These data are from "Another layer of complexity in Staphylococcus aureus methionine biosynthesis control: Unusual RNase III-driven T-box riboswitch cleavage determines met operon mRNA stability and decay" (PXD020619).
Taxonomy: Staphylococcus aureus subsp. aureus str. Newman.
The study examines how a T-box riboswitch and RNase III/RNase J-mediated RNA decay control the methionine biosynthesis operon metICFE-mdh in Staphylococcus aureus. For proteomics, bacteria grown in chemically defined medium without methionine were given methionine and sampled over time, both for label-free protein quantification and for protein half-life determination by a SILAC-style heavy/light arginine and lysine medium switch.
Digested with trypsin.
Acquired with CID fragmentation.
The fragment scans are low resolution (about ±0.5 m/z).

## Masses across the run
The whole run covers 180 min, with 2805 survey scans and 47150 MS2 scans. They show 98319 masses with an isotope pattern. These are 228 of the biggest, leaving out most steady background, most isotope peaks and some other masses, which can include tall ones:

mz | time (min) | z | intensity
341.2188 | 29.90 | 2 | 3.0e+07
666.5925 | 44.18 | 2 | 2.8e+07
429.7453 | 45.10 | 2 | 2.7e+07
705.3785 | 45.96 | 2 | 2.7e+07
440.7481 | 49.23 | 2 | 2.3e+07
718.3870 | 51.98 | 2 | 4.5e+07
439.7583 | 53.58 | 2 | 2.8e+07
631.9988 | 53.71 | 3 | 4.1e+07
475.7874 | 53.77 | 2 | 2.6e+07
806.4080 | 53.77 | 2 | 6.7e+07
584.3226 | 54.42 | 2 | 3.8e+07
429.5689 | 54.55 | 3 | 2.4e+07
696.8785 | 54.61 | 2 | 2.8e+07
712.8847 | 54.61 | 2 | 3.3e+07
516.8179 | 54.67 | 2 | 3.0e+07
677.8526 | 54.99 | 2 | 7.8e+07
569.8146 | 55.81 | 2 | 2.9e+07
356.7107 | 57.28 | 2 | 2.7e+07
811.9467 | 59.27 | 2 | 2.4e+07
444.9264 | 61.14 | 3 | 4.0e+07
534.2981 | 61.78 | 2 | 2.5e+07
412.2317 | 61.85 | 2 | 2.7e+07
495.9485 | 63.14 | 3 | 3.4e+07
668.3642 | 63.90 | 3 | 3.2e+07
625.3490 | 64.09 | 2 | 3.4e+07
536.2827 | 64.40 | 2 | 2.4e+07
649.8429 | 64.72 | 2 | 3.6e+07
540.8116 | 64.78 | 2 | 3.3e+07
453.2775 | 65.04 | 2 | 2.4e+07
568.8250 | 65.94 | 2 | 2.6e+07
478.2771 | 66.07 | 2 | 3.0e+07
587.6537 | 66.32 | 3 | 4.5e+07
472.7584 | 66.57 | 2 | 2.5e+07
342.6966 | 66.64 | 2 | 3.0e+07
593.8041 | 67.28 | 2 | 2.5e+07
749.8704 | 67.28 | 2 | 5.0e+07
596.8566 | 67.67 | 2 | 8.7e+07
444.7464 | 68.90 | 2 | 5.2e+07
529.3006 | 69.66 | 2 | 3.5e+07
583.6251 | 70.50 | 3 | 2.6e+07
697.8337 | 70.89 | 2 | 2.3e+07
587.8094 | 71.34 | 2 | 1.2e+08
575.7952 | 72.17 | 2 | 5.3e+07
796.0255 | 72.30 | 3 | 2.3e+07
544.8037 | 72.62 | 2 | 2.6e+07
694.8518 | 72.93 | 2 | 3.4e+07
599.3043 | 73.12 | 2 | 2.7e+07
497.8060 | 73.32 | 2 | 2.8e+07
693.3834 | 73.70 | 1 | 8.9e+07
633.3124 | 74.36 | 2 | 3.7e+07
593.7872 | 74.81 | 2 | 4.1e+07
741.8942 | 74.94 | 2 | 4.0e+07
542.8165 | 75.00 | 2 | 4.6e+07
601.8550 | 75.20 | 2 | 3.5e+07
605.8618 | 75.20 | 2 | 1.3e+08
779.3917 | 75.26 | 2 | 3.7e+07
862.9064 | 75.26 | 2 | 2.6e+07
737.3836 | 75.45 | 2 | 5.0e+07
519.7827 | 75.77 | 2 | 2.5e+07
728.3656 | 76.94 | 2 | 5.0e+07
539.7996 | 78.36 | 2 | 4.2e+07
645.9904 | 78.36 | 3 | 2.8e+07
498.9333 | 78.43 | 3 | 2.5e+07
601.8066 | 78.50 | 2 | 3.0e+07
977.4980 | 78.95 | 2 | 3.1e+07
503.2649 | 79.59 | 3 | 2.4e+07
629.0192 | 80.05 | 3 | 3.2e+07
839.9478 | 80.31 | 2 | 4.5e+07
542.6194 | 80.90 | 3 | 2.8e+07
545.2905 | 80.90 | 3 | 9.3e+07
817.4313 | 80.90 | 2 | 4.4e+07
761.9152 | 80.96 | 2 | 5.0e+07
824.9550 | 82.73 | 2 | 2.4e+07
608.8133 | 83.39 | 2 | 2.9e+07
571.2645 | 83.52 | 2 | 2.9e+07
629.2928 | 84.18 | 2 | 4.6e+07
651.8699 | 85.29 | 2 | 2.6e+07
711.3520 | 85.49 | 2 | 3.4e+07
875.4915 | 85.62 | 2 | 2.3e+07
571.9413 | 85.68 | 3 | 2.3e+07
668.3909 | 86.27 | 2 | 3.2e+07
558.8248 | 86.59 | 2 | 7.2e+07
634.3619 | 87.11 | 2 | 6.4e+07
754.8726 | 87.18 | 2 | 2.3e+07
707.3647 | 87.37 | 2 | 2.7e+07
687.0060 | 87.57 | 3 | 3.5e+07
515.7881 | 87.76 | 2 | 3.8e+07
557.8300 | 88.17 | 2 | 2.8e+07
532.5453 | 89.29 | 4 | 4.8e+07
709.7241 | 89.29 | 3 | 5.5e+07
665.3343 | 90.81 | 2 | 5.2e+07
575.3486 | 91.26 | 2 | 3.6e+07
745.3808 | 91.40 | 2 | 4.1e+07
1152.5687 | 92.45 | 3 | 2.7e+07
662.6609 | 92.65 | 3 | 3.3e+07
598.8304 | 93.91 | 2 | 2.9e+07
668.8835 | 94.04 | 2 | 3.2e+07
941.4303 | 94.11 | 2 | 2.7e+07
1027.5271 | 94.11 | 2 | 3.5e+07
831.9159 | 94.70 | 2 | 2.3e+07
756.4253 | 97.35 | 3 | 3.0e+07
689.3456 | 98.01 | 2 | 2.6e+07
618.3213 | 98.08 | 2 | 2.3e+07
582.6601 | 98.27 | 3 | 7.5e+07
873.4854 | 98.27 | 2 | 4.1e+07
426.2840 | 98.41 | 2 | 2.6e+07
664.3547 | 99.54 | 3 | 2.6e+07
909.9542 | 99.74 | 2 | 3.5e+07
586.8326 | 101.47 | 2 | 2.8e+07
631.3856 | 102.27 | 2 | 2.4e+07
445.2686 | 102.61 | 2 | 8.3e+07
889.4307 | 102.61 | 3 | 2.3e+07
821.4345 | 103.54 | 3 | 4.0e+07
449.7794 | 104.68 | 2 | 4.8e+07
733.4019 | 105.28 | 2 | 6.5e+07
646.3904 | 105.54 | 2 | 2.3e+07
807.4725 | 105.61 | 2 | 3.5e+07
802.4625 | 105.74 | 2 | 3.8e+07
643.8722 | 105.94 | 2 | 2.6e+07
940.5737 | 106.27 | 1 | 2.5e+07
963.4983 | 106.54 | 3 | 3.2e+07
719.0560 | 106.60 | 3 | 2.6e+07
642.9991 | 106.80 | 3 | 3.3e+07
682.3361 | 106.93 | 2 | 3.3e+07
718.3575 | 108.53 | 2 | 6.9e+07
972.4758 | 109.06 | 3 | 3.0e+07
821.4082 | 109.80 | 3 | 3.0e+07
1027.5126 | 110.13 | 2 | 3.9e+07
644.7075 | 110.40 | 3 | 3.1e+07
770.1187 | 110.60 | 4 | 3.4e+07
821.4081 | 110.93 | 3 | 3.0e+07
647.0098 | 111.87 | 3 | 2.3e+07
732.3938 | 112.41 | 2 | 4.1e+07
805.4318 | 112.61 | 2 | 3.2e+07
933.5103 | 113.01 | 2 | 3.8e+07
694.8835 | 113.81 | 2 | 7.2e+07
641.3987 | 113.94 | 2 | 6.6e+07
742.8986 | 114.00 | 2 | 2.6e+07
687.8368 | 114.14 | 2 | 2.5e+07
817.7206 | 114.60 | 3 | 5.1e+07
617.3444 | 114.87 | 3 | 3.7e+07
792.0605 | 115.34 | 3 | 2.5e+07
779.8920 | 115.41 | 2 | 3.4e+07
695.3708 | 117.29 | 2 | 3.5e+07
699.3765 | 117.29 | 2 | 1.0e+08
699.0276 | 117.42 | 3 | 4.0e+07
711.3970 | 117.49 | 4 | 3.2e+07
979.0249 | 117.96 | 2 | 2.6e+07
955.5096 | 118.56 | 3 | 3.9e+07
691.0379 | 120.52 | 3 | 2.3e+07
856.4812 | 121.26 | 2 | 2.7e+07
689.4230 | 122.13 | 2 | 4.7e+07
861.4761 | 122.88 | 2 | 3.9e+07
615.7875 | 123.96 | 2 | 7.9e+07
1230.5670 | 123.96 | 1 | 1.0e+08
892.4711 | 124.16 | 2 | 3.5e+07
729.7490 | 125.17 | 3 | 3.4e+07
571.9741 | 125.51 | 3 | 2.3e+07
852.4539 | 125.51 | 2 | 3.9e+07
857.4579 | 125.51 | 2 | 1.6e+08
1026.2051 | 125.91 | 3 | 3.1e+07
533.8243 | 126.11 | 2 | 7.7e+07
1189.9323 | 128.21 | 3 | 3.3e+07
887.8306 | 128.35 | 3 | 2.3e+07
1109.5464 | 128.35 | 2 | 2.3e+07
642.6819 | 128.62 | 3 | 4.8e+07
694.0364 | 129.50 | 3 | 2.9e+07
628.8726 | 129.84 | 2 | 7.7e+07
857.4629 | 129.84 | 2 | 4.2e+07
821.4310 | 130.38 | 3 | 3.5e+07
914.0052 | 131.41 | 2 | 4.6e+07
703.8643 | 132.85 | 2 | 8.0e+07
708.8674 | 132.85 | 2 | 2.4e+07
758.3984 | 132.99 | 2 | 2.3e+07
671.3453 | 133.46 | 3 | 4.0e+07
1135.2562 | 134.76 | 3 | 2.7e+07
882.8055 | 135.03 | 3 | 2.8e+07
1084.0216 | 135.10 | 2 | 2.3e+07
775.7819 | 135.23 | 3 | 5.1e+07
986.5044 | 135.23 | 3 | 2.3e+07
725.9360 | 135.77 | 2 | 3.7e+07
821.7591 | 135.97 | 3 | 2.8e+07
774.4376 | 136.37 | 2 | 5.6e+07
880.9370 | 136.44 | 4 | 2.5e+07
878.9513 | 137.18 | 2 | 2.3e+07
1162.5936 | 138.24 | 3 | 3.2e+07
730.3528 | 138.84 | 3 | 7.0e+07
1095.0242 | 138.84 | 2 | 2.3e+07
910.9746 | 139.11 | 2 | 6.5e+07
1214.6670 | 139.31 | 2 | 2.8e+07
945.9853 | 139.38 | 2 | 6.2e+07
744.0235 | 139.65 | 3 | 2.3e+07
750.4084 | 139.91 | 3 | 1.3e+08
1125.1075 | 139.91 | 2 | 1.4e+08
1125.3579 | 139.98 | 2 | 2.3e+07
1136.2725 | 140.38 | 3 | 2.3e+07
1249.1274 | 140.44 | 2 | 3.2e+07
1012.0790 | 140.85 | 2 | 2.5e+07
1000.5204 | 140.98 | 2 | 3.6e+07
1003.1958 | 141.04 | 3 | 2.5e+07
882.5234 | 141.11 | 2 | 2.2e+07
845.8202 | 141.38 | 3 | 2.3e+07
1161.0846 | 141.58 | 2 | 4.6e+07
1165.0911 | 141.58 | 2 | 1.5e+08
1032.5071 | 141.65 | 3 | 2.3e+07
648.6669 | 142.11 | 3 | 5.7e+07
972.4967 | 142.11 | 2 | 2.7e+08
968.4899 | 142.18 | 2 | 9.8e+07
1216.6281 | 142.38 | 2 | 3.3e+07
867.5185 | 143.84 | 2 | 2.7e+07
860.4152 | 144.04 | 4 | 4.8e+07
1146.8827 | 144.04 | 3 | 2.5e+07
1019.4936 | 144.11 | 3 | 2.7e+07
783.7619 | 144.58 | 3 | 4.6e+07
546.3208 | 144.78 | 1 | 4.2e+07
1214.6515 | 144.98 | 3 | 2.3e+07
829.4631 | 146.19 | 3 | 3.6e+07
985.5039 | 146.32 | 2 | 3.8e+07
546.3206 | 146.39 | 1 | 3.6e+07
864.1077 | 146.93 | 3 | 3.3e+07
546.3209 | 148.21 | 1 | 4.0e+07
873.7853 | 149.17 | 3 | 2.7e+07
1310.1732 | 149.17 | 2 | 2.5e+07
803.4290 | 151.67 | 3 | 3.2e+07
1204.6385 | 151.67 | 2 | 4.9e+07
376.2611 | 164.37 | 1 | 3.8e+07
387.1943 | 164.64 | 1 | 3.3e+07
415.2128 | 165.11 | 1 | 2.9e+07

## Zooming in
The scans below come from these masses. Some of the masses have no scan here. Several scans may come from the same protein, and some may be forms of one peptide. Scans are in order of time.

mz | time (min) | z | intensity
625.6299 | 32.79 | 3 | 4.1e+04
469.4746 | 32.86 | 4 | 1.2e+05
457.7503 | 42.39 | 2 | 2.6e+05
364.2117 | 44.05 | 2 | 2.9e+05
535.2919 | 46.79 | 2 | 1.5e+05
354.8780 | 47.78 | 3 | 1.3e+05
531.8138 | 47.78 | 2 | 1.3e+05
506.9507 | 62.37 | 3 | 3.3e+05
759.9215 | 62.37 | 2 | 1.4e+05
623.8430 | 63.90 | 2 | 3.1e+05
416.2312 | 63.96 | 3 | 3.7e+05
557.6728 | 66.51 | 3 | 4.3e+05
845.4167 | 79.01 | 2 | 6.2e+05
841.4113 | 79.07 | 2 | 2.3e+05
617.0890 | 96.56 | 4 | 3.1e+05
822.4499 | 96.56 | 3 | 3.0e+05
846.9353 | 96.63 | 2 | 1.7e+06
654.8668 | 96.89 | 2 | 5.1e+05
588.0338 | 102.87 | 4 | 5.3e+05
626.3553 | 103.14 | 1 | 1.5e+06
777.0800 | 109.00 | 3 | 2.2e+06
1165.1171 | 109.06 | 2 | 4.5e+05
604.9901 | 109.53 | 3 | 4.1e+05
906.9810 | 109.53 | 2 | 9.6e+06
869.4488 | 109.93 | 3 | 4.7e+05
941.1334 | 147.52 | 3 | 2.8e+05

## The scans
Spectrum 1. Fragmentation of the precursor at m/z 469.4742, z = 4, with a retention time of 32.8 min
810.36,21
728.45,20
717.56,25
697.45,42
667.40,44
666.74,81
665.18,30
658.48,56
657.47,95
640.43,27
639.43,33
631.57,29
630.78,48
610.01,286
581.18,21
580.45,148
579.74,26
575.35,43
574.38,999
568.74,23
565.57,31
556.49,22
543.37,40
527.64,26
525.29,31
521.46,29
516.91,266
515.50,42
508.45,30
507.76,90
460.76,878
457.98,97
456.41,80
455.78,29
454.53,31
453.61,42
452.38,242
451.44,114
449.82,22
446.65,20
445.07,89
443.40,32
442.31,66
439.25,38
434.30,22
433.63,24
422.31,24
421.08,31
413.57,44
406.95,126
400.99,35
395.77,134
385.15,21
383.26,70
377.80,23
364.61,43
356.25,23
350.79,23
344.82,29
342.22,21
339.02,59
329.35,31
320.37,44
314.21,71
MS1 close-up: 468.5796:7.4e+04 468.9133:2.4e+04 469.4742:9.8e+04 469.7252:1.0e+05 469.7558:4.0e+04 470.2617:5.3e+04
Leading candidate: K[+8.0142]TGFTNADELSHHDER[+10.0083]
Assignment confidence: 99%
Source protein: Amidohydrolase family protein (NWMN_2479, A0A0H3KJ04)
Marked peaks:
ion	m/z
y2	314.21
y6^2+	395.77
y10^3+	406.95
b4	442.31
y11^3+	445.07
y7^2+	452.38
y8-H2O^2+	507.76
y8^2+	516.91
y9^2+	574.38
y15^3+	580.45
y10^2+	610.01
b6	657.47
y11^2+	666.74
b7	728.45

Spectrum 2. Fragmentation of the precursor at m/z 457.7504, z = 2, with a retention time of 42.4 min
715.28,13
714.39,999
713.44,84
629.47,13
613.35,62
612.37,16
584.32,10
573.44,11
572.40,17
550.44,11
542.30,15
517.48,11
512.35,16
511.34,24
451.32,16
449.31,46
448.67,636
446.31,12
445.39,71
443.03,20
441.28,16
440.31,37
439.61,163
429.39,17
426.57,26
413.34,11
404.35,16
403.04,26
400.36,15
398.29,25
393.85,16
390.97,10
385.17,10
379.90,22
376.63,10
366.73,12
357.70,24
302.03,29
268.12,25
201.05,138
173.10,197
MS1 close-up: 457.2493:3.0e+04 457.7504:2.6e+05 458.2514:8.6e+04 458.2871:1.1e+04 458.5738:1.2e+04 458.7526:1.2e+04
Leading candidate: SITTDELK[+8.0142]
Assignment confidence: 95%
Source protein: Uncharacterized protein (NWMN_1650, A0A0H3K8U3)
Marked peaks:
ion	m/z
a2	173.10
b2	201.05
y2	268.12
b3	302.03
y6^2+	357.70
b4	403.04
precursor-H2O^2+	448.67
y5	613.35
y6	714.39
y6 iso1	715.28

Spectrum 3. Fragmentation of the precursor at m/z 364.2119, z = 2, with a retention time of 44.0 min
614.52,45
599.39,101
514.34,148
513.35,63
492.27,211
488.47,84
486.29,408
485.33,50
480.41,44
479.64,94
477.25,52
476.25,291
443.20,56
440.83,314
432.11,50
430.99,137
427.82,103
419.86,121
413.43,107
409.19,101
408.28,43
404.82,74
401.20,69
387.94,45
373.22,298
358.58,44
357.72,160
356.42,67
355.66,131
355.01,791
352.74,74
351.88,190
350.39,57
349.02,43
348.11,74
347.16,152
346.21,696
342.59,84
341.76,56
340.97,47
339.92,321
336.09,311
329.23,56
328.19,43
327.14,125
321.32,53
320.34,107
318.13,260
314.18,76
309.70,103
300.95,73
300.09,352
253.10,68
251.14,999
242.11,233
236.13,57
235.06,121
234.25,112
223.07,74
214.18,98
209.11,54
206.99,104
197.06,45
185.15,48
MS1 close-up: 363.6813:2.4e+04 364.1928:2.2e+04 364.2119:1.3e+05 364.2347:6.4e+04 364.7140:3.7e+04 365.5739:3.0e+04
Leading candidate: GALIMGR[+10.0083]
Assignment confidence: 99%
Source protein: Amidohydrolase family protein (NWMN_2479, A0A0H3KJ04)
Marked peaks:
ion	m/z
y1	185.15
a3	214.18
y2 or b3	242.11
y5^2+	300.09
y6^2+	336.09
y3	373.22
y4	486.29
y5	599.39

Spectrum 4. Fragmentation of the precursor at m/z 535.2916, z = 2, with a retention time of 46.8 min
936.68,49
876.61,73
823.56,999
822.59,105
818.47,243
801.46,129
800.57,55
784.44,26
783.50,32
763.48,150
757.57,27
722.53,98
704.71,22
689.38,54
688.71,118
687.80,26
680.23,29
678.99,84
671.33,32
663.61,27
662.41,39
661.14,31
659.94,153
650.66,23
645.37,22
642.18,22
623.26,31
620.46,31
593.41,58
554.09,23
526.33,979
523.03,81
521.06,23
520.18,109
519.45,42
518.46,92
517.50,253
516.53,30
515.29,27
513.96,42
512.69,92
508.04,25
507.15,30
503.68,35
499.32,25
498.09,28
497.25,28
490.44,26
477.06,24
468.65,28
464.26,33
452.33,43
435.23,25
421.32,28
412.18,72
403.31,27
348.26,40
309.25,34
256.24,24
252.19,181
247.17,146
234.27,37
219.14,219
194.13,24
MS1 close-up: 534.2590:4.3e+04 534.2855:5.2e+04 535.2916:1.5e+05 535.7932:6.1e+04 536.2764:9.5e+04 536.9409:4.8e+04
Leading candidate: FVTENNIPK[+8.0142]
Assignment confidence: 95%
Source protein: Uncharacterized protein (NWMN_0369, A0A0H3K690)
Marked peaks:
ion	m/z
a2	219.14
y2-H2O	234.27
b2	247.17
y2	252.19
precursor-H2O^2+	526.33
y5	593.41
y6	722.53
b7-NH3	801.46
b7	818.47
y7	823.56

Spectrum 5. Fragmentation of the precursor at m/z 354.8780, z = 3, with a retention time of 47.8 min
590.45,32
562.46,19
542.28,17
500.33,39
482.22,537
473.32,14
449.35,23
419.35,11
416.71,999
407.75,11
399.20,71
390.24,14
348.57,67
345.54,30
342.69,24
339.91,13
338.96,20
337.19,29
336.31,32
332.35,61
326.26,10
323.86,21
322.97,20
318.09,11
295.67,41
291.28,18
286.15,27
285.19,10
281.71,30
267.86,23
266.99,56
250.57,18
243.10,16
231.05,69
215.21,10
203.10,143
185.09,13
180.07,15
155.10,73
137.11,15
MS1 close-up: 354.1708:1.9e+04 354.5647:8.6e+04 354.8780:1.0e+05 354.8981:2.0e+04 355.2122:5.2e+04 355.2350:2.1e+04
Leading candidate: VMLEGLEK[+8.0142]K[+8.0142]
Assignment confidence: 99%
Source protein: Amidohydrolase family protein (NWMN_2479, A0A0H3KJ04)
Marked peaks:
ion	m/z
y1	155.10
a2	203.10
b2	231.05
y5^2+	295.67
y7^2+	416.71
y8^2+	482.22
y5	590.45

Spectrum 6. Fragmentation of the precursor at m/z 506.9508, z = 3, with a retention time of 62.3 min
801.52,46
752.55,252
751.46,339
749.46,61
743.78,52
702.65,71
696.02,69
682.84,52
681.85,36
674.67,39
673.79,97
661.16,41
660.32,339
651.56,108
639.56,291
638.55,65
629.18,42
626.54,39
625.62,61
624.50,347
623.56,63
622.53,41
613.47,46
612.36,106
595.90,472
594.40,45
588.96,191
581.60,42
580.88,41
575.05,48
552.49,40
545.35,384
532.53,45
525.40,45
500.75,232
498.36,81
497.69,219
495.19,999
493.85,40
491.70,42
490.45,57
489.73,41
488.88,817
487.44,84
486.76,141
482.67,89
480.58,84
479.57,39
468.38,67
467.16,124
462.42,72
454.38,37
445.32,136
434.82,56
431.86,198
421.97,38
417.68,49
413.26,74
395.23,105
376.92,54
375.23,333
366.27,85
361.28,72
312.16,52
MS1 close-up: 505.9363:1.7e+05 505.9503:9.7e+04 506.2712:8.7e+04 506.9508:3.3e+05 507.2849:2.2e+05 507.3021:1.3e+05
Leading candidate: QAETLSHLSNLAVK[+8.0142]
Assignment confidence: 99%
Source protein: Uncharacterized protein (NWMN_0369, A0A0H3K690)
Marked peaks:
ion	m/z
b7-H2O^2+	375.23
b8-H2O^2+	431.86
y8^2+	445.32
y9^2+	488.88
y10^2+	545.35
y5	552.49
b11-H2O^2+	588.96
y11^2+	595.90
b6-H2O	612.36
b6-H2O iso1	613.47
b12-H2O^2+	624.50
y6	639.56
y12-H2O^2+	651.56
y12^2+	660.32

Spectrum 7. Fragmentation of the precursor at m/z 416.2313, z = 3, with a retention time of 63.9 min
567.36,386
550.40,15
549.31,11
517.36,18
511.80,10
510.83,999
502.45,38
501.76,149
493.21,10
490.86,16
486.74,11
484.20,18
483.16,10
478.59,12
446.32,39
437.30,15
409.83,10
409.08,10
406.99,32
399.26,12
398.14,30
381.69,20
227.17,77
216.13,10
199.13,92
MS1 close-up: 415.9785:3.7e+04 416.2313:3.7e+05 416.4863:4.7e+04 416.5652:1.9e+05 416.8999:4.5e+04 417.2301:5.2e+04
Leading candidate: ILEELVHNNR[+10.0083]
Assignment confidence: 99%
Source protein: Capsular polysaccharide biosynthesis protein CapO (capO, A0A0H3K6C8)
Marked peaks:
ion	m/z
a2	199.13
b2	227.17
y7^2+	446.32
y8-H2O^2+	501.76
y8^2+	510.83
y9^2+	567.36

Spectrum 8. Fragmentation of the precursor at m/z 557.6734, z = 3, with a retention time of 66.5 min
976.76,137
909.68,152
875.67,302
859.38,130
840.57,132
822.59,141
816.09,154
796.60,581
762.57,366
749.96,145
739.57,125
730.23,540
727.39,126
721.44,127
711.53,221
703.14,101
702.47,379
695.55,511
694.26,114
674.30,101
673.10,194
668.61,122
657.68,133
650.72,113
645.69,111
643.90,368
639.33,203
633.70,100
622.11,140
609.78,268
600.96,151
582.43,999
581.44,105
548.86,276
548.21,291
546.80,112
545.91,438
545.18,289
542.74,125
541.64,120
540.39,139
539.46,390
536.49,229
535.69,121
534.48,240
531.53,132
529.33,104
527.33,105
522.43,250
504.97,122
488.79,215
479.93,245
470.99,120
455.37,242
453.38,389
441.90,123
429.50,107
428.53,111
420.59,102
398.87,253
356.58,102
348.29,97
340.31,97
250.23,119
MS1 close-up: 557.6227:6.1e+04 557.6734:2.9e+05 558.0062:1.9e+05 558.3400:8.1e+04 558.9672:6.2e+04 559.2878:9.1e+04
Leading candidate: IK[+8.0142]PQSTVITLEIQGK[+8.0142]
Assignment confidence: 99%
Source protein: Ribosomal RNA large subunit methyltransferase H (rlmH, A6QD63)
Marked peaks:
ion	m/z
b2	250.23
y3	340.31
y7^2+	398.87
y4	453.38
y8^2+	455.37
y9^2+	504.97
a5	534.48
y5	582.43
b12-H2O^2+	657.68
y6	695.55
y13^2+	711.53
b7	762.57
y7	796.60
b8	875.67
y8	909.68
b9	976.76

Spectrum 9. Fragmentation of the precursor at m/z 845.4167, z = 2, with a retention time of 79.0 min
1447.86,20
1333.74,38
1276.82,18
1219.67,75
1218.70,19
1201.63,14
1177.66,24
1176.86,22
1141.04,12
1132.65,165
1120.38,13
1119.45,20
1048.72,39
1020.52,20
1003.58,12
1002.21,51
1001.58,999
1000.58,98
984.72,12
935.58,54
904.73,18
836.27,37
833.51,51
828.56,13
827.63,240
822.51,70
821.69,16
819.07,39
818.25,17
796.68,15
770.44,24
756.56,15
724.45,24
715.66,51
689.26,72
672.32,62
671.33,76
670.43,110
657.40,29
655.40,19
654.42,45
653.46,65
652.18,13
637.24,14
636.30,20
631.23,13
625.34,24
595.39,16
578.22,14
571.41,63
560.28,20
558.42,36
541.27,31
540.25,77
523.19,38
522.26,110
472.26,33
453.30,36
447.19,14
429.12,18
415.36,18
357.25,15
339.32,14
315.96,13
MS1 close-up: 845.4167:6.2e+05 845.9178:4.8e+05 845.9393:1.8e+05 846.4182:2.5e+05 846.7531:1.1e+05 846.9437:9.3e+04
Leading candidate: EINNSMPAYVVDTTK[+8.0142]
Assignment confidence: 99%
Source protein: Capsular polysaccharide biosynthesis protein CapO (capO, A0A0H3K6C8)
Marked peaks:
ion	m/z
b4-H2O	453.30
y4	472.26
b5-H2O	540.25
y5	571.41
y6-NH3	653.46
y6	670.43
b6	689.26
y13^2+	724.45
y7	833.51
y9	1001.58
b9	1020.52
b10	1119.45
b10 iso1	1120.38
y10	1132.65
y11	1219.67

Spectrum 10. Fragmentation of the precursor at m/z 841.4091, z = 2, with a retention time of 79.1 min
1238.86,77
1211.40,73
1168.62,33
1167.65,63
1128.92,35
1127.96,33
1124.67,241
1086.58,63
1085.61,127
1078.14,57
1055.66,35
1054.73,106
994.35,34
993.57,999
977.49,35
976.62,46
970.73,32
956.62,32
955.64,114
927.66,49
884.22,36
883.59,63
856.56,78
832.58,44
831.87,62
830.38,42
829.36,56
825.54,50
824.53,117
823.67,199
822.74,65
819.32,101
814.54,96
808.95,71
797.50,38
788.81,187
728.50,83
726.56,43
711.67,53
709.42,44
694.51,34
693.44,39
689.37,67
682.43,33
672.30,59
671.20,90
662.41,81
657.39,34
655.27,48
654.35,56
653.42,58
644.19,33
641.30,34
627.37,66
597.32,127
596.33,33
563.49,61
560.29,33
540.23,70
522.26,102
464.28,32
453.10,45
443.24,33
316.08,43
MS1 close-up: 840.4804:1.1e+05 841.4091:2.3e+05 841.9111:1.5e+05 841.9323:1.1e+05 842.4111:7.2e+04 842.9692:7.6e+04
Against scan 9, this peptide measures about 8.02 Da lighter. Shared peaks include that scan's b6. Moved by the same mass: scan 9's y4 to 464.28, y6 to 662.41, y9 to 993.57, y10 to 1124.67.
Leading candidate: EINNSMPAYVVDTTK
Assignment confidence: 99%
Source protein: Capsular polysaccharide biosynthesis protein CapO (capO, A0A0H3K6C8)
Marked peaks:
ion	m/z
a4	443.24
y4	464.28
b5-H2O	540.23
y11-H2O^2+	597.32
y6	662.41
b6-H2O	671.20
b6	689.37
y9-NH3	976.62
y9-NH3 iso1	977.49
y9	993.57
y10	1124.67

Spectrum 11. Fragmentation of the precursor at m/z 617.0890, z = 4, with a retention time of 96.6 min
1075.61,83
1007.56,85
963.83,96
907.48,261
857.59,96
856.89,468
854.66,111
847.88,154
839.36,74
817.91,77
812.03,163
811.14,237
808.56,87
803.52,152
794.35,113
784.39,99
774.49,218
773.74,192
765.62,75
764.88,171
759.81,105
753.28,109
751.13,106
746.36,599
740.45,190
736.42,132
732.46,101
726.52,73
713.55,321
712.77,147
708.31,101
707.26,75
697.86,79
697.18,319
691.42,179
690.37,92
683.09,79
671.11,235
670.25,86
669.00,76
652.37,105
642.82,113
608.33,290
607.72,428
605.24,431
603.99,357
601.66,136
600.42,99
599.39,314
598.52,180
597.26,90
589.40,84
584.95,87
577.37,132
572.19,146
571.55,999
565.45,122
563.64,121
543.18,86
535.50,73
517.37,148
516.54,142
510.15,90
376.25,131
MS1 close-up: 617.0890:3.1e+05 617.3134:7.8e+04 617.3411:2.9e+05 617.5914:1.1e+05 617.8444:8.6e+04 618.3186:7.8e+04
Leading candidate: NNFYITPSGMLTK[+8.0142]PQFDLVK[+8.0142]K[+8.0142]
Assignment confidence: 99%
Source protein: Amidohydrolase family protein (NWMN_2479, A0A0H3KJ04)
Marked peaks:
ion	m/z
b3	376.25
b5	652.37
b12^2+	670.25
y11^2+	671.11
y12^2+ or b6-NH3	736.42
b6	753.28
y13^2+	764.88
y14^2+	808.56
y15^2+	856.89
y16^2+	907.48

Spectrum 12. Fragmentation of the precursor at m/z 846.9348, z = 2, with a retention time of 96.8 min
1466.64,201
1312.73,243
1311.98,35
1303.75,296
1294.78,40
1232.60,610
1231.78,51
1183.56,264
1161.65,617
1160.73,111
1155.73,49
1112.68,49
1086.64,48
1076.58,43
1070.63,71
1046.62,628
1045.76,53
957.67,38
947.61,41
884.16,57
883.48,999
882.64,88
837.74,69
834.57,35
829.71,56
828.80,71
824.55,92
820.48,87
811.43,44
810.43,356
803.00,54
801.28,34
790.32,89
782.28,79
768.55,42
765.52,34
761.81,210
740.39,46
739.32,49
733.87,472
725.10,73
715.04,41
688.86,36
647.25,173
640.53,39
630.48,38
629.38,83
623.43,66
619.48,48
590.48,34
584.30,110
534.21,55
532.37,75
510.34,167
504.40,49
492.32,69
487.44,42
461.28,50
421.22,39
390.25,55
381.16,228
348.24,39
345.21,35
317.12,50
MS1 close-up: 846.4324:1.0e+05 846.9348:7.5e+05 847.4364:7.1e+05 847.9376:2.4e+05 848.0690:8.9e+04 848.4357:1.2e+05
Leading candidate: ILYAADYPYIEPEK[+8.0142]
Assignment confidence: 99%
Source protein: Amidohydrolase family protein (NWMN_2479, A0A0H3KJ04)
Marked peaks:
ion	m/z
y3	381.16
b3	390.25
b4	461.28
y4-H2O	492.32
a5	504.40
y4	510.34
b5	532.37
a6	619.48
y5	623.43
b6-H2O	629.38
b6-H2O iso1	630.48
b6	647.25
y12^2+	733.87
y6-H2O	768.55
y13^2+	790.32
b7	810.43
b7 iso1	811.43
y7	883.48
y8	1046.62
b9	1070.63
y9	1161.65
b10	1183.56
y10	1232.60
b11-H2O	1294.78
y11	1303.75
b11	1312.73
y12	1466.64

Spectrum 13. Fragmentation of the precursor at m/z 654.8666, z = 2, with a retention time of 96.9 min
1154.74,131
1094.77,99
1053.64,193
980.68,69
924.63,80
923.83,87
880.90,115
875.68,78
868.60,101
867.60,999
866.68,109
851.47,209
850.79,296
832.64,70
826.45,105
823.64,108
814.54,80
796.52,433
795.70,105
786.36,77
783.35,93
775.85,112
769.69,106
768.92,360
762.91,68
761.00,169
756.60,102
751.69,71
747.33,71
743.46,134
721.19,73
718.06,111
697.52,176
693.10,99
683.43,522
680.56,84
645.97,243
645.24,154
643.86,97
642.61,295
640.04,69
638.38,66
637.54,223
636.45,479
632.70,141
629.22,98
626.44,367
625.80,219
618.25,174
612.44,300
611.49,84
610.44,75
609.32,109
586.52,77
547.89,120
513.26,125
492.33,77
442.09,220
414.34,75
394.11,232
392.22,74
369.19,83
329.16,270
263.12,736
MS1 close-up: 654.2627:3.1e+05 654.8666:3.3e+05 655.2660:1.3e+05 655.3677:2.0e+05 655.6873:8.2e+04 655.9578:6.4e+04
Leading candidate: DVNIALANELTK[+8.0142]
Assignment confidence: 99%
Source protein: Capsular polysaccharide biosynthesis protein CapO (capO, A0A0H3K6C8)
Marked peaks:
ion	m/z
b3	329.16
y3	369.19
a4	414.34
b5	513.26
y10^2+	547.89
b6-NH3	609.32
y5	612.44
b6	626.44
precursor-H2O^2+	645.97
y6	683.43
b7	697.52
y7	796.52
y8	867.60
y8 iso1	868.60
y9	980.68
b10	1053.64
y10	1094.77
b11	1154.74

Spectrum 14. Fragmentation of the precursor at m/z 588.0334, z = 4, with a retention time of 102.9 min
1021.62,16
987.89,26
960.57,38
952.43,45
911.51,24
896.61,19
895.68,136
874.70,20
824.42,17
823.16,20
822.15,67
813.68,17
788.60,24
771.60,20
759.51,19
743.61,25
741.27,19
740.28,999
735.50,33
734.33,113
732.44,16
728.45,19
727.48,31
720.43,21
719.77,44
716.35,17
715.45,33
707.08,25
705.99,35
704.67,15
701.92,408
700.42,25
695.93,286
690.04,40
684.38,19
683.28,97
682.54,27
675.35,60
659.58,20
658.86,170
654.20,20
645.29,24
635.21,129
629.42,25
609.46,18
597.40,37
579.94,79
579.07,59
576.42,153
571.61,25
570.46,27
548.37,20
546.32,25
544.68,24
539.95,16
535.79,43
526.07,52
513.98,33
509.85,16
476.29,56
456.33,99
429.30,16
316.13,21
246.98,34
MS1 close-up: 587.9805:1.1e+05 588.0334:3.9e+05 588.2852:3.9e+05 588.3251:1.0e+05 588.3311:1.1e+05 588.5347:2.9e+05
Leading candidate: MDEALFTEHLNHPVSYYFK[+8.0142]
Assignment confidence: 99%
Source protein: Amidohydrolase family protein (NWMN_2479, A0A0H3KJ04)
Marked peaks:
ion	m/z
b2	246.98
y7^2+	456.33
y15^3+	635.21
y16^3+	658.86
b17^3+	683.28
y17-H2O^3+	695.93
y17^3+	701.92
y5	715.45
y5 iso1	716.35
y18^3+	740.28
y12^2+	771.60
y13^2+	822.15
y14^2+	895.68
y7	911.51

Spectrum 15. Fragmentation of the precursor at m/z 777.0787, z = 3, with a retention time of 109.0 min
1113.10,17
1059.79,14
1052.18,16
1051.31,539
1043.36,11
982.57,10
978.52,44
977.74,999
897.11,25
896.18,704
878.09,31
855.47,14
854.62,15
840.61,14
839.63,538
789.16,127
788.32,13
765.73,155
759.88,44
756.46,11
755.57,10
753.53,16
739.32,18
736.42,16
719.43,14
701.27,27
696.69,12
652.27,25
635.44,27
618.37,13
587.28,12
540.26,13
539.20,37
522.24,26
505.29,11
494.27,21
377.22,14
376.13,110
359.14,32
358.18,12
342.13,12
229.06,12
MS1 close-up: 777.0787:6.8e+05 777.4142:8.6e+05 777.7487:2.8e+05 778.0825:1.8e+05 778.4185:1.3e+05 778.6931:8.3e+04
Relative to scan 11, this peptide measures about 136.11 Da lighter. Shared peaks include scan 11's b3 and b5. Moved by the same mass, divided by the ion's charge: that scan's y15^2+ to 789.16 (y14^2+ here), y16^2+ to 839.63 (y15^2+ here).
Leading candidate: NNFYITPSGMLTK[+8.0142]PQFDLVK[+8.0142]
Assignment confidence: 90%
Source protein: Amidohydrolase family protein (NWMN_2479, A0A0H3KJ04)
Marked peaks:
ion	m/z
b3-NH3	359.14
b3	376.13
b3 iso1	377.22
y13^3+	494.27
b4-NH3	522.24
b4	539.20
b4 iso1	540.26
b5	652.27
y18^3+	701.27
y14^2+	789.16
y15^2+	839.63
y16^2+	896.18
y17^2+	977.74
y18^2+	1051.31

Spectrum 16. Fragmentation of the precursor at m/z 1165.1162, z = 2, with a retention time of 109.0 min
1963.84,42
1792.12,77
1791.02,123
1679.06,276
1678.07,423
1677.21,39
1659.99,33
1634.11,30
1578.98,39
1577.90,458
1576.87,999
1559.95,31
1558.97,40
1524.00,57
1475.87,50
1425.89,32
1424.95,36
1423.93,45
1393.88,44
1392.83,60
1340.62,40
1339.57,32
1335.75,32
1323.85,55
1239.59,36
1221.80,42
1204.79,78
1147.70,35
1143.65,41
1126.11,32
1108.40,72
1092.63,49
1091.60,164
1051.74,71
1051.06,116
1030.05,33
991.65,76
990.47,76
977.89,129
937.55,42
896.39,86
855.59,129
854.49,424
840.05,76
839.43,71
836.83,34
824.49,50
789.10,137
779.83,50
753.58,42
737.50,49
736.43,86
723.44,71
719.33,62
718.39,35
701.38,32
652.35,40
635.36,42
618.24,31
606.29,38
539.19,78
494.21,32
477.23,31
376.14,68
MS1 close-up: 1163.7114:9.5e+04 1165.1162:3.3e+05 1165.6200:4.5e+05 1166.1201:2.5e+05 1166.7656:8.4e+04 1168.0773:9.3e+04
The same neutral mass as scan 15, at another charge and at about the same time. Recurring here: that scan's b3, b4, b5, y14^2+, y15^2+, y16^2+, y17^2+ and y18^2+.
Leading candidate: NNFYITPSGMLTK[+8.0142]PQFDLVK[+8.0142]
Assignment confidence: 99%
Source protein: Amidohydrolase family protein (NWMN_2479, A0A0H3KJ04)
Marked peaks:
ion	m/z
b3	376.14
b4	539.19
b5-NH3	635.36
b5	652.35
b6-NH3	736.43
b6-NH3 iso1	737.50
y14^2+	789.10
y15^2+	839.43
y7	854.49
y7 iso1	855.59
y16^2+	896.39
b8	937.55
y17^2+	977.89
y8	990.47
y18^2+	1051.06
y9	1091.60
y9 iso1	1092.63
y10	1204.79
y11	1335.75
b12	1339.57
y12	1392.83
y12 iso1	1393.88
b13	1475.87
y14-H2O	1558.97
y14	1576.87
y14 iso1	1577.90
y15-H2O	1659.99
y15	1678.07
y15 iso1	1679.06
y16	1791.02
y16 iso1	1792.12

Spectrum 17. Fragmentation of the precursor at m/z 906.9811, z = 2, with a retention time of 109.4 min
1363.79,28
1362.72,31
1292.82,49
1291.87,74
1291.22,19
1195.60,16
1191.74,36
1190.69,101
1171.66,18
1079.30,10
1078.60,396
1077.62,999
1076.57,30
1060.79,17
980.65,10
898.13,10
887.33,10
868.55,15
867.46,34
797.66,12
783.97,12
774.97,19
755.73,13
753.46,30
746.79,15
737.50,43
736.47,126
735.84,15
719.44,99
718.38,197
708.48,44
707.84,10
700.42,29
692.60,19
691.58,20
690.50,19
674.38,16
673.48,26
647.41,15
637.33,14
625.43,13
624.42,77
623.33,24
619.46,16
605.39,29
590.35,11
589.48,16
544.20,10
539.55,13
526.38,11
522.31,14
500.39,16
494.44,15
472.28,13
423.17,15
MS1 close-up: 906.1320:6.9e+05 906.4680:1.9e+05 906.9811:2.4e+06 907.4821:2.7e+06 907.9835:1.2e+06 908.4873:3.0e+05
Leading candidate: FVGFATLPINEPEAAAR[+10.0083]
Assignment confidence: 99%
Source protein: Amidohydrolase family protein (NWMN_2479, A0A0H3KJ04)
Marked peaks:
ion	m/z
b6-H2O	605.39
b6	623.33
y6	624.42
y6 iso1	625.43
a7	708.48
b7-H2O	718.38
b7-H2O iso1	719.44
b7	736.47
b7 iso1	737.50
y7	753.46
y8	867.46
y8 iso1	868.55
y10	1077.62
y10 iso1	1078.60
y11	1190.69
y11 iso1	1191.74
y12	1291.87
y12 iso1	1292.82
y13	1362.72
y13 iso1	1363.79

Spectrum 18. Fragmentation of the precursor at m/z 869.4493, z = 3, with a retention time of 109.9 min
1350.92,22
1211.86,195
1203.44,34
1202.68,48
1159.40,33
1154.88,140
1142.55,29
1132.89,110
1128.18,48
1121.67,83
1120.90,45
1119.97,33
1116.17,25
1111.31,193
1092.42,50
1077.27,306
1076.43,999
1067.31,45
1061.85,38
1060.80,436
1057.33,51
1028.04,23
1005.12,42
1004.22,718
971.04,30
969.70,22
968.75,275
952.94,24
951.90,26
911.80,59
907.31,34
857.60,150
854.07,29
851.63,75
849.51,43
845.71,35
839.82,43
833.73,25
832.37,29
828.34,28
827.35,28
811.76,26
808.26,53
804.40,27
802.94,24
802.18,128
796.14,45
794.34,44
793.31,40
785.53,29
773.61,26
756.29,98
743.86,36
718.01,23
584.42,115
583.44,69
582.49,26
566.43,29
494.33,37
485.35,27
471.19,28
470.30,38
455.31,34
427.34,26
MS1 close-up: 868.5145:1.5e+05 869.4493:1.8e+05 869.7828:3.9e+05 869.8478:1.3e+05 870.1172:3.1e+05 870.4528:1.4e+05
Leading candidate: ALNSTIANVDEDIEK[+8.0142]LSYQPQNK[+8.0142]
Assignment confidence: 99%
Source protein: Uncharacterized protein (NWMN_0369, A0A0H3K690)
Marked peaks:
ion	m/z
y4	494.33
y21-H2O^3+ or b15-H2O^2+	802.18
y13^2+	804.40
y16^2+	968.75
y17^2+	1004.22
y18^2+	1060.80
y19^2+	1111.31
y9	1121.67
y20^2+	1154.88
y21^2+	1211.86

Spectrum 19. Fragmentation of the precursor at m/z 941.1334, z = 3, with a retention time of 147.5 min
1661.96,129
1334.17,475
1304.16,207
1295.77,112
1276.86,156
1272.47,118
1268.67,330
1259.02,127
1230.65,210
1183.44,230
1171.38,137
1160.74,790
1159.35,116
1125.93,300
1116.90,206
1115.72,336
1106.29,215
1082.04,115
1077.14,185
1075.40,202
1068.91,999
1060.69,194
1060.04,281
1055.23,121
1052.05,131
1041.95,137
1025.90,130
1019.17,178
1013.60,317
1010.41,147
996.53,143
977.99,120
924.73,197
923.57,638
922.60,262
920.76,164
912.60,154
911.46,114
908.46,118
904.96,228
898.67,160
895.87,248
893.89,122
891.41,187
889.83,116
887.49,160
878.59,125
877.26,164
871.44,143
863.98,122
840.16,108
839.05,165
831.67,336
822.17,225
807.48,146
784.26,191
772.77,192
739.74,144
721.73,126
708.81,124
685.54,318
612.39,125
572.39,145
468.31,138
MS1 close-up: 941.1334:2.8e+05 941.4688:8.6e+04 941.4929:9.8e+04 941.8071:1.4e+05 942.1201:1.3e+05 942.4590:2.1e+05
Leading candidate: TIFTEFDPDK[+8.0142]MTQVFDNVITNAMK[+8.0142]
Assignment confidence: 99%
Source protein: Sensor protein kinase WalK (walK, A6QD58)
Marked peaks:
ion	m/z
y5	572.39
y6	685.54
b14^2+	831.67
y15^2+	878.59
y8	898.67
b15^2+	904.96
a8	923.57
y9-NH3	996.53
y9	1013.60
b18^2+	1068.91
y19^2+	1115.72
b19^2+	1125.93
y10	1160.74
y21^2+	1230.65
b22^2+	1268.67
y22^2+	1304.16
b23^2+	1334.17
b14	1661.96

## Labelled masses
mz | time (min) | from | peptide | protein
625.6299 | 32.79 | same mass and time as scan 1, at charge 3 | K[+8.0142]TGFTNADELSHHDER[+10.0083] | Amidohydrolase family protein (A0A0H3KJ04)
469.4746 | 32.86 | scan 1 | K[+8.0142]TGFTNADELSHHDER[+10.0083] | Amidohydrolase family protein (A0A0H3KJ04)
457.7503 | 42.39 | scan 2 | SITTDELK[+8.0142] | Uncharacterized protein (A0A0H3K8U3)
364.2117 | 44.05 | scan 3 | GALIMGR[+10.0083] | Amidohydrolase family protein (A0A0H3KJ04)
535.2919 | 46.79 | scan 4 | FVTENNIPK[+8.0142] | Uncharacterized protein (A0A0H3K690)
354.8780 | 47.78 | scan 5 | VMLEGLEK[+8.0142]K[+8.0142] | Amidohydrolase family protein (A0A0H3KJ04)
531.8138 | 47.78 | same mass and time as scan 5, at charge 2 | VMLEGLEK[+8.0142]K[+8.0142] | Amidohydrolase family protein (A0A0H3KJ04)
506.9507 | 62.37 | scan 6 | QAETLSHLSNLAVK[+8.0142] | Uncharacterized protein (A0A0H3K690)
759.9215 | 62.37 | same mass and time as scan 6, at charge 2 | QAETLSHLSNLAVK[+8.0142] | Uncharacterized protein (A0A0H3K690)
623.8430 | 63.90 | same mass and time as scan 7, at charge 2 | ILEELVHNNR[+10.0083] | capO
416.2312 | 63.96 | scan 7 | ILEELVHNNR[+10.0083] | capO
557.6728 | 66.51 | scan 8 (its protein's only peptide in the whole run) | IK[+8.0142]PQSTVITLEIQGK[+8.0142] | rlmH (rests on one peptide)
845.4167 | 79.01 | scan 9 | EINNSMPAYVVDTTK[+8.0142] | capO
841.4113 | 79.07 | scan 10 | EINNSMPAYVVDTTK | capO
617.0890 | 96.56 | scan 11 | NNFYITPSGMLTK[+8.0142]PQFDLVK[+8.0142]K[+8.0142] | Amidohydrolase family protein (A0A0H3KJ04)
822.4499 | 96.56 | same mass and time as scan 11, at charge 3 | NNFYITPSGMLTK[+8.0142]PQFDLVK[+8.0142]K[+8.0142] | Amidohydrolase family protein (A0A0H3KJ04)
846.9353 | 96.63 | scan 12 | ILYAADYPYIEPEK[+8.0142] | Amidohydrolase family protein (A0A0H3KJ04)
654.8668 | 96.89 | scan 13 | DVNIALANELTK[+8.0142] | capO
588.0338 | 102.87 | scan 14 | MDEALFTEHLNHPVSYYFK[+8.0142] | Amidohydrolase family protein (A0A0H3KJ04)
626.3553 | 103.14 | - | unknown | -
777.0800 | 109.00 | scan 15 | NNFYITPSGMLTK[+8.0142]PQFDLVK[+8.0142] | Amidohydrolase family protein (A0A0H3KJ04)
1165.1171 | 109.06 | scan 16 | NNFYITPSGMLTK[+8.0142]PQFDLVK[+8.0142] | Amidohydrolase family protein (A0A0H3KJ04)
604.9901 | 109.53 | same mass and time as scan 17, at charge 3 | FVGFATLPINEPEAAAR[+10.0083] | Amidohydrolase family protein (A0A0H3KJ04)
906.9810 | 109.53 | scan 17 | FVGFATLPINEPEAAAR[+10.0083] | Amidohydrolase family protein (A0A0H3KJ04)
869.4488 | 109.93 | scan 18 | ALNSTIANVDEDIEK[+8.0142]LSYQPQNK[+8.0142] | Uncharacterized protein (A0A0H3K690)
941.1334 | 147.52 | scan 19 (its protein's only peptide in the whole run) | TIFTEFDPDK[+8.0142]MTQVFDNVITNAMK[+8.0142] | walK (rests on one peptide)

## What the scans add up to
- Scans 1, 3, 5, 11, 12, 14, 15, 16 and 17: 8 peptides of Amidohydrolase family protein (NWMN_2479, A0A0H3KJ04). These scans cover residues 34-57, 108-124, 137-143, 244-283 and 290-303 of its 336 residues.
- Scans 4, 6 and 18: 3 peptides of Uncharacterized protein (NWMN_0369, A0A0H3K690). These scans cover residues 104-117, 125-133 and 148-170 of its 208 residues.
- Scans 7, 9, 10 and 13: 3 peptides of Capsular polysaccharide biosynthesis protein CapO (capO, A0A0H3K6C8). These scans cover residues 158-167, 212-223 and 282-296 of its 420 residues.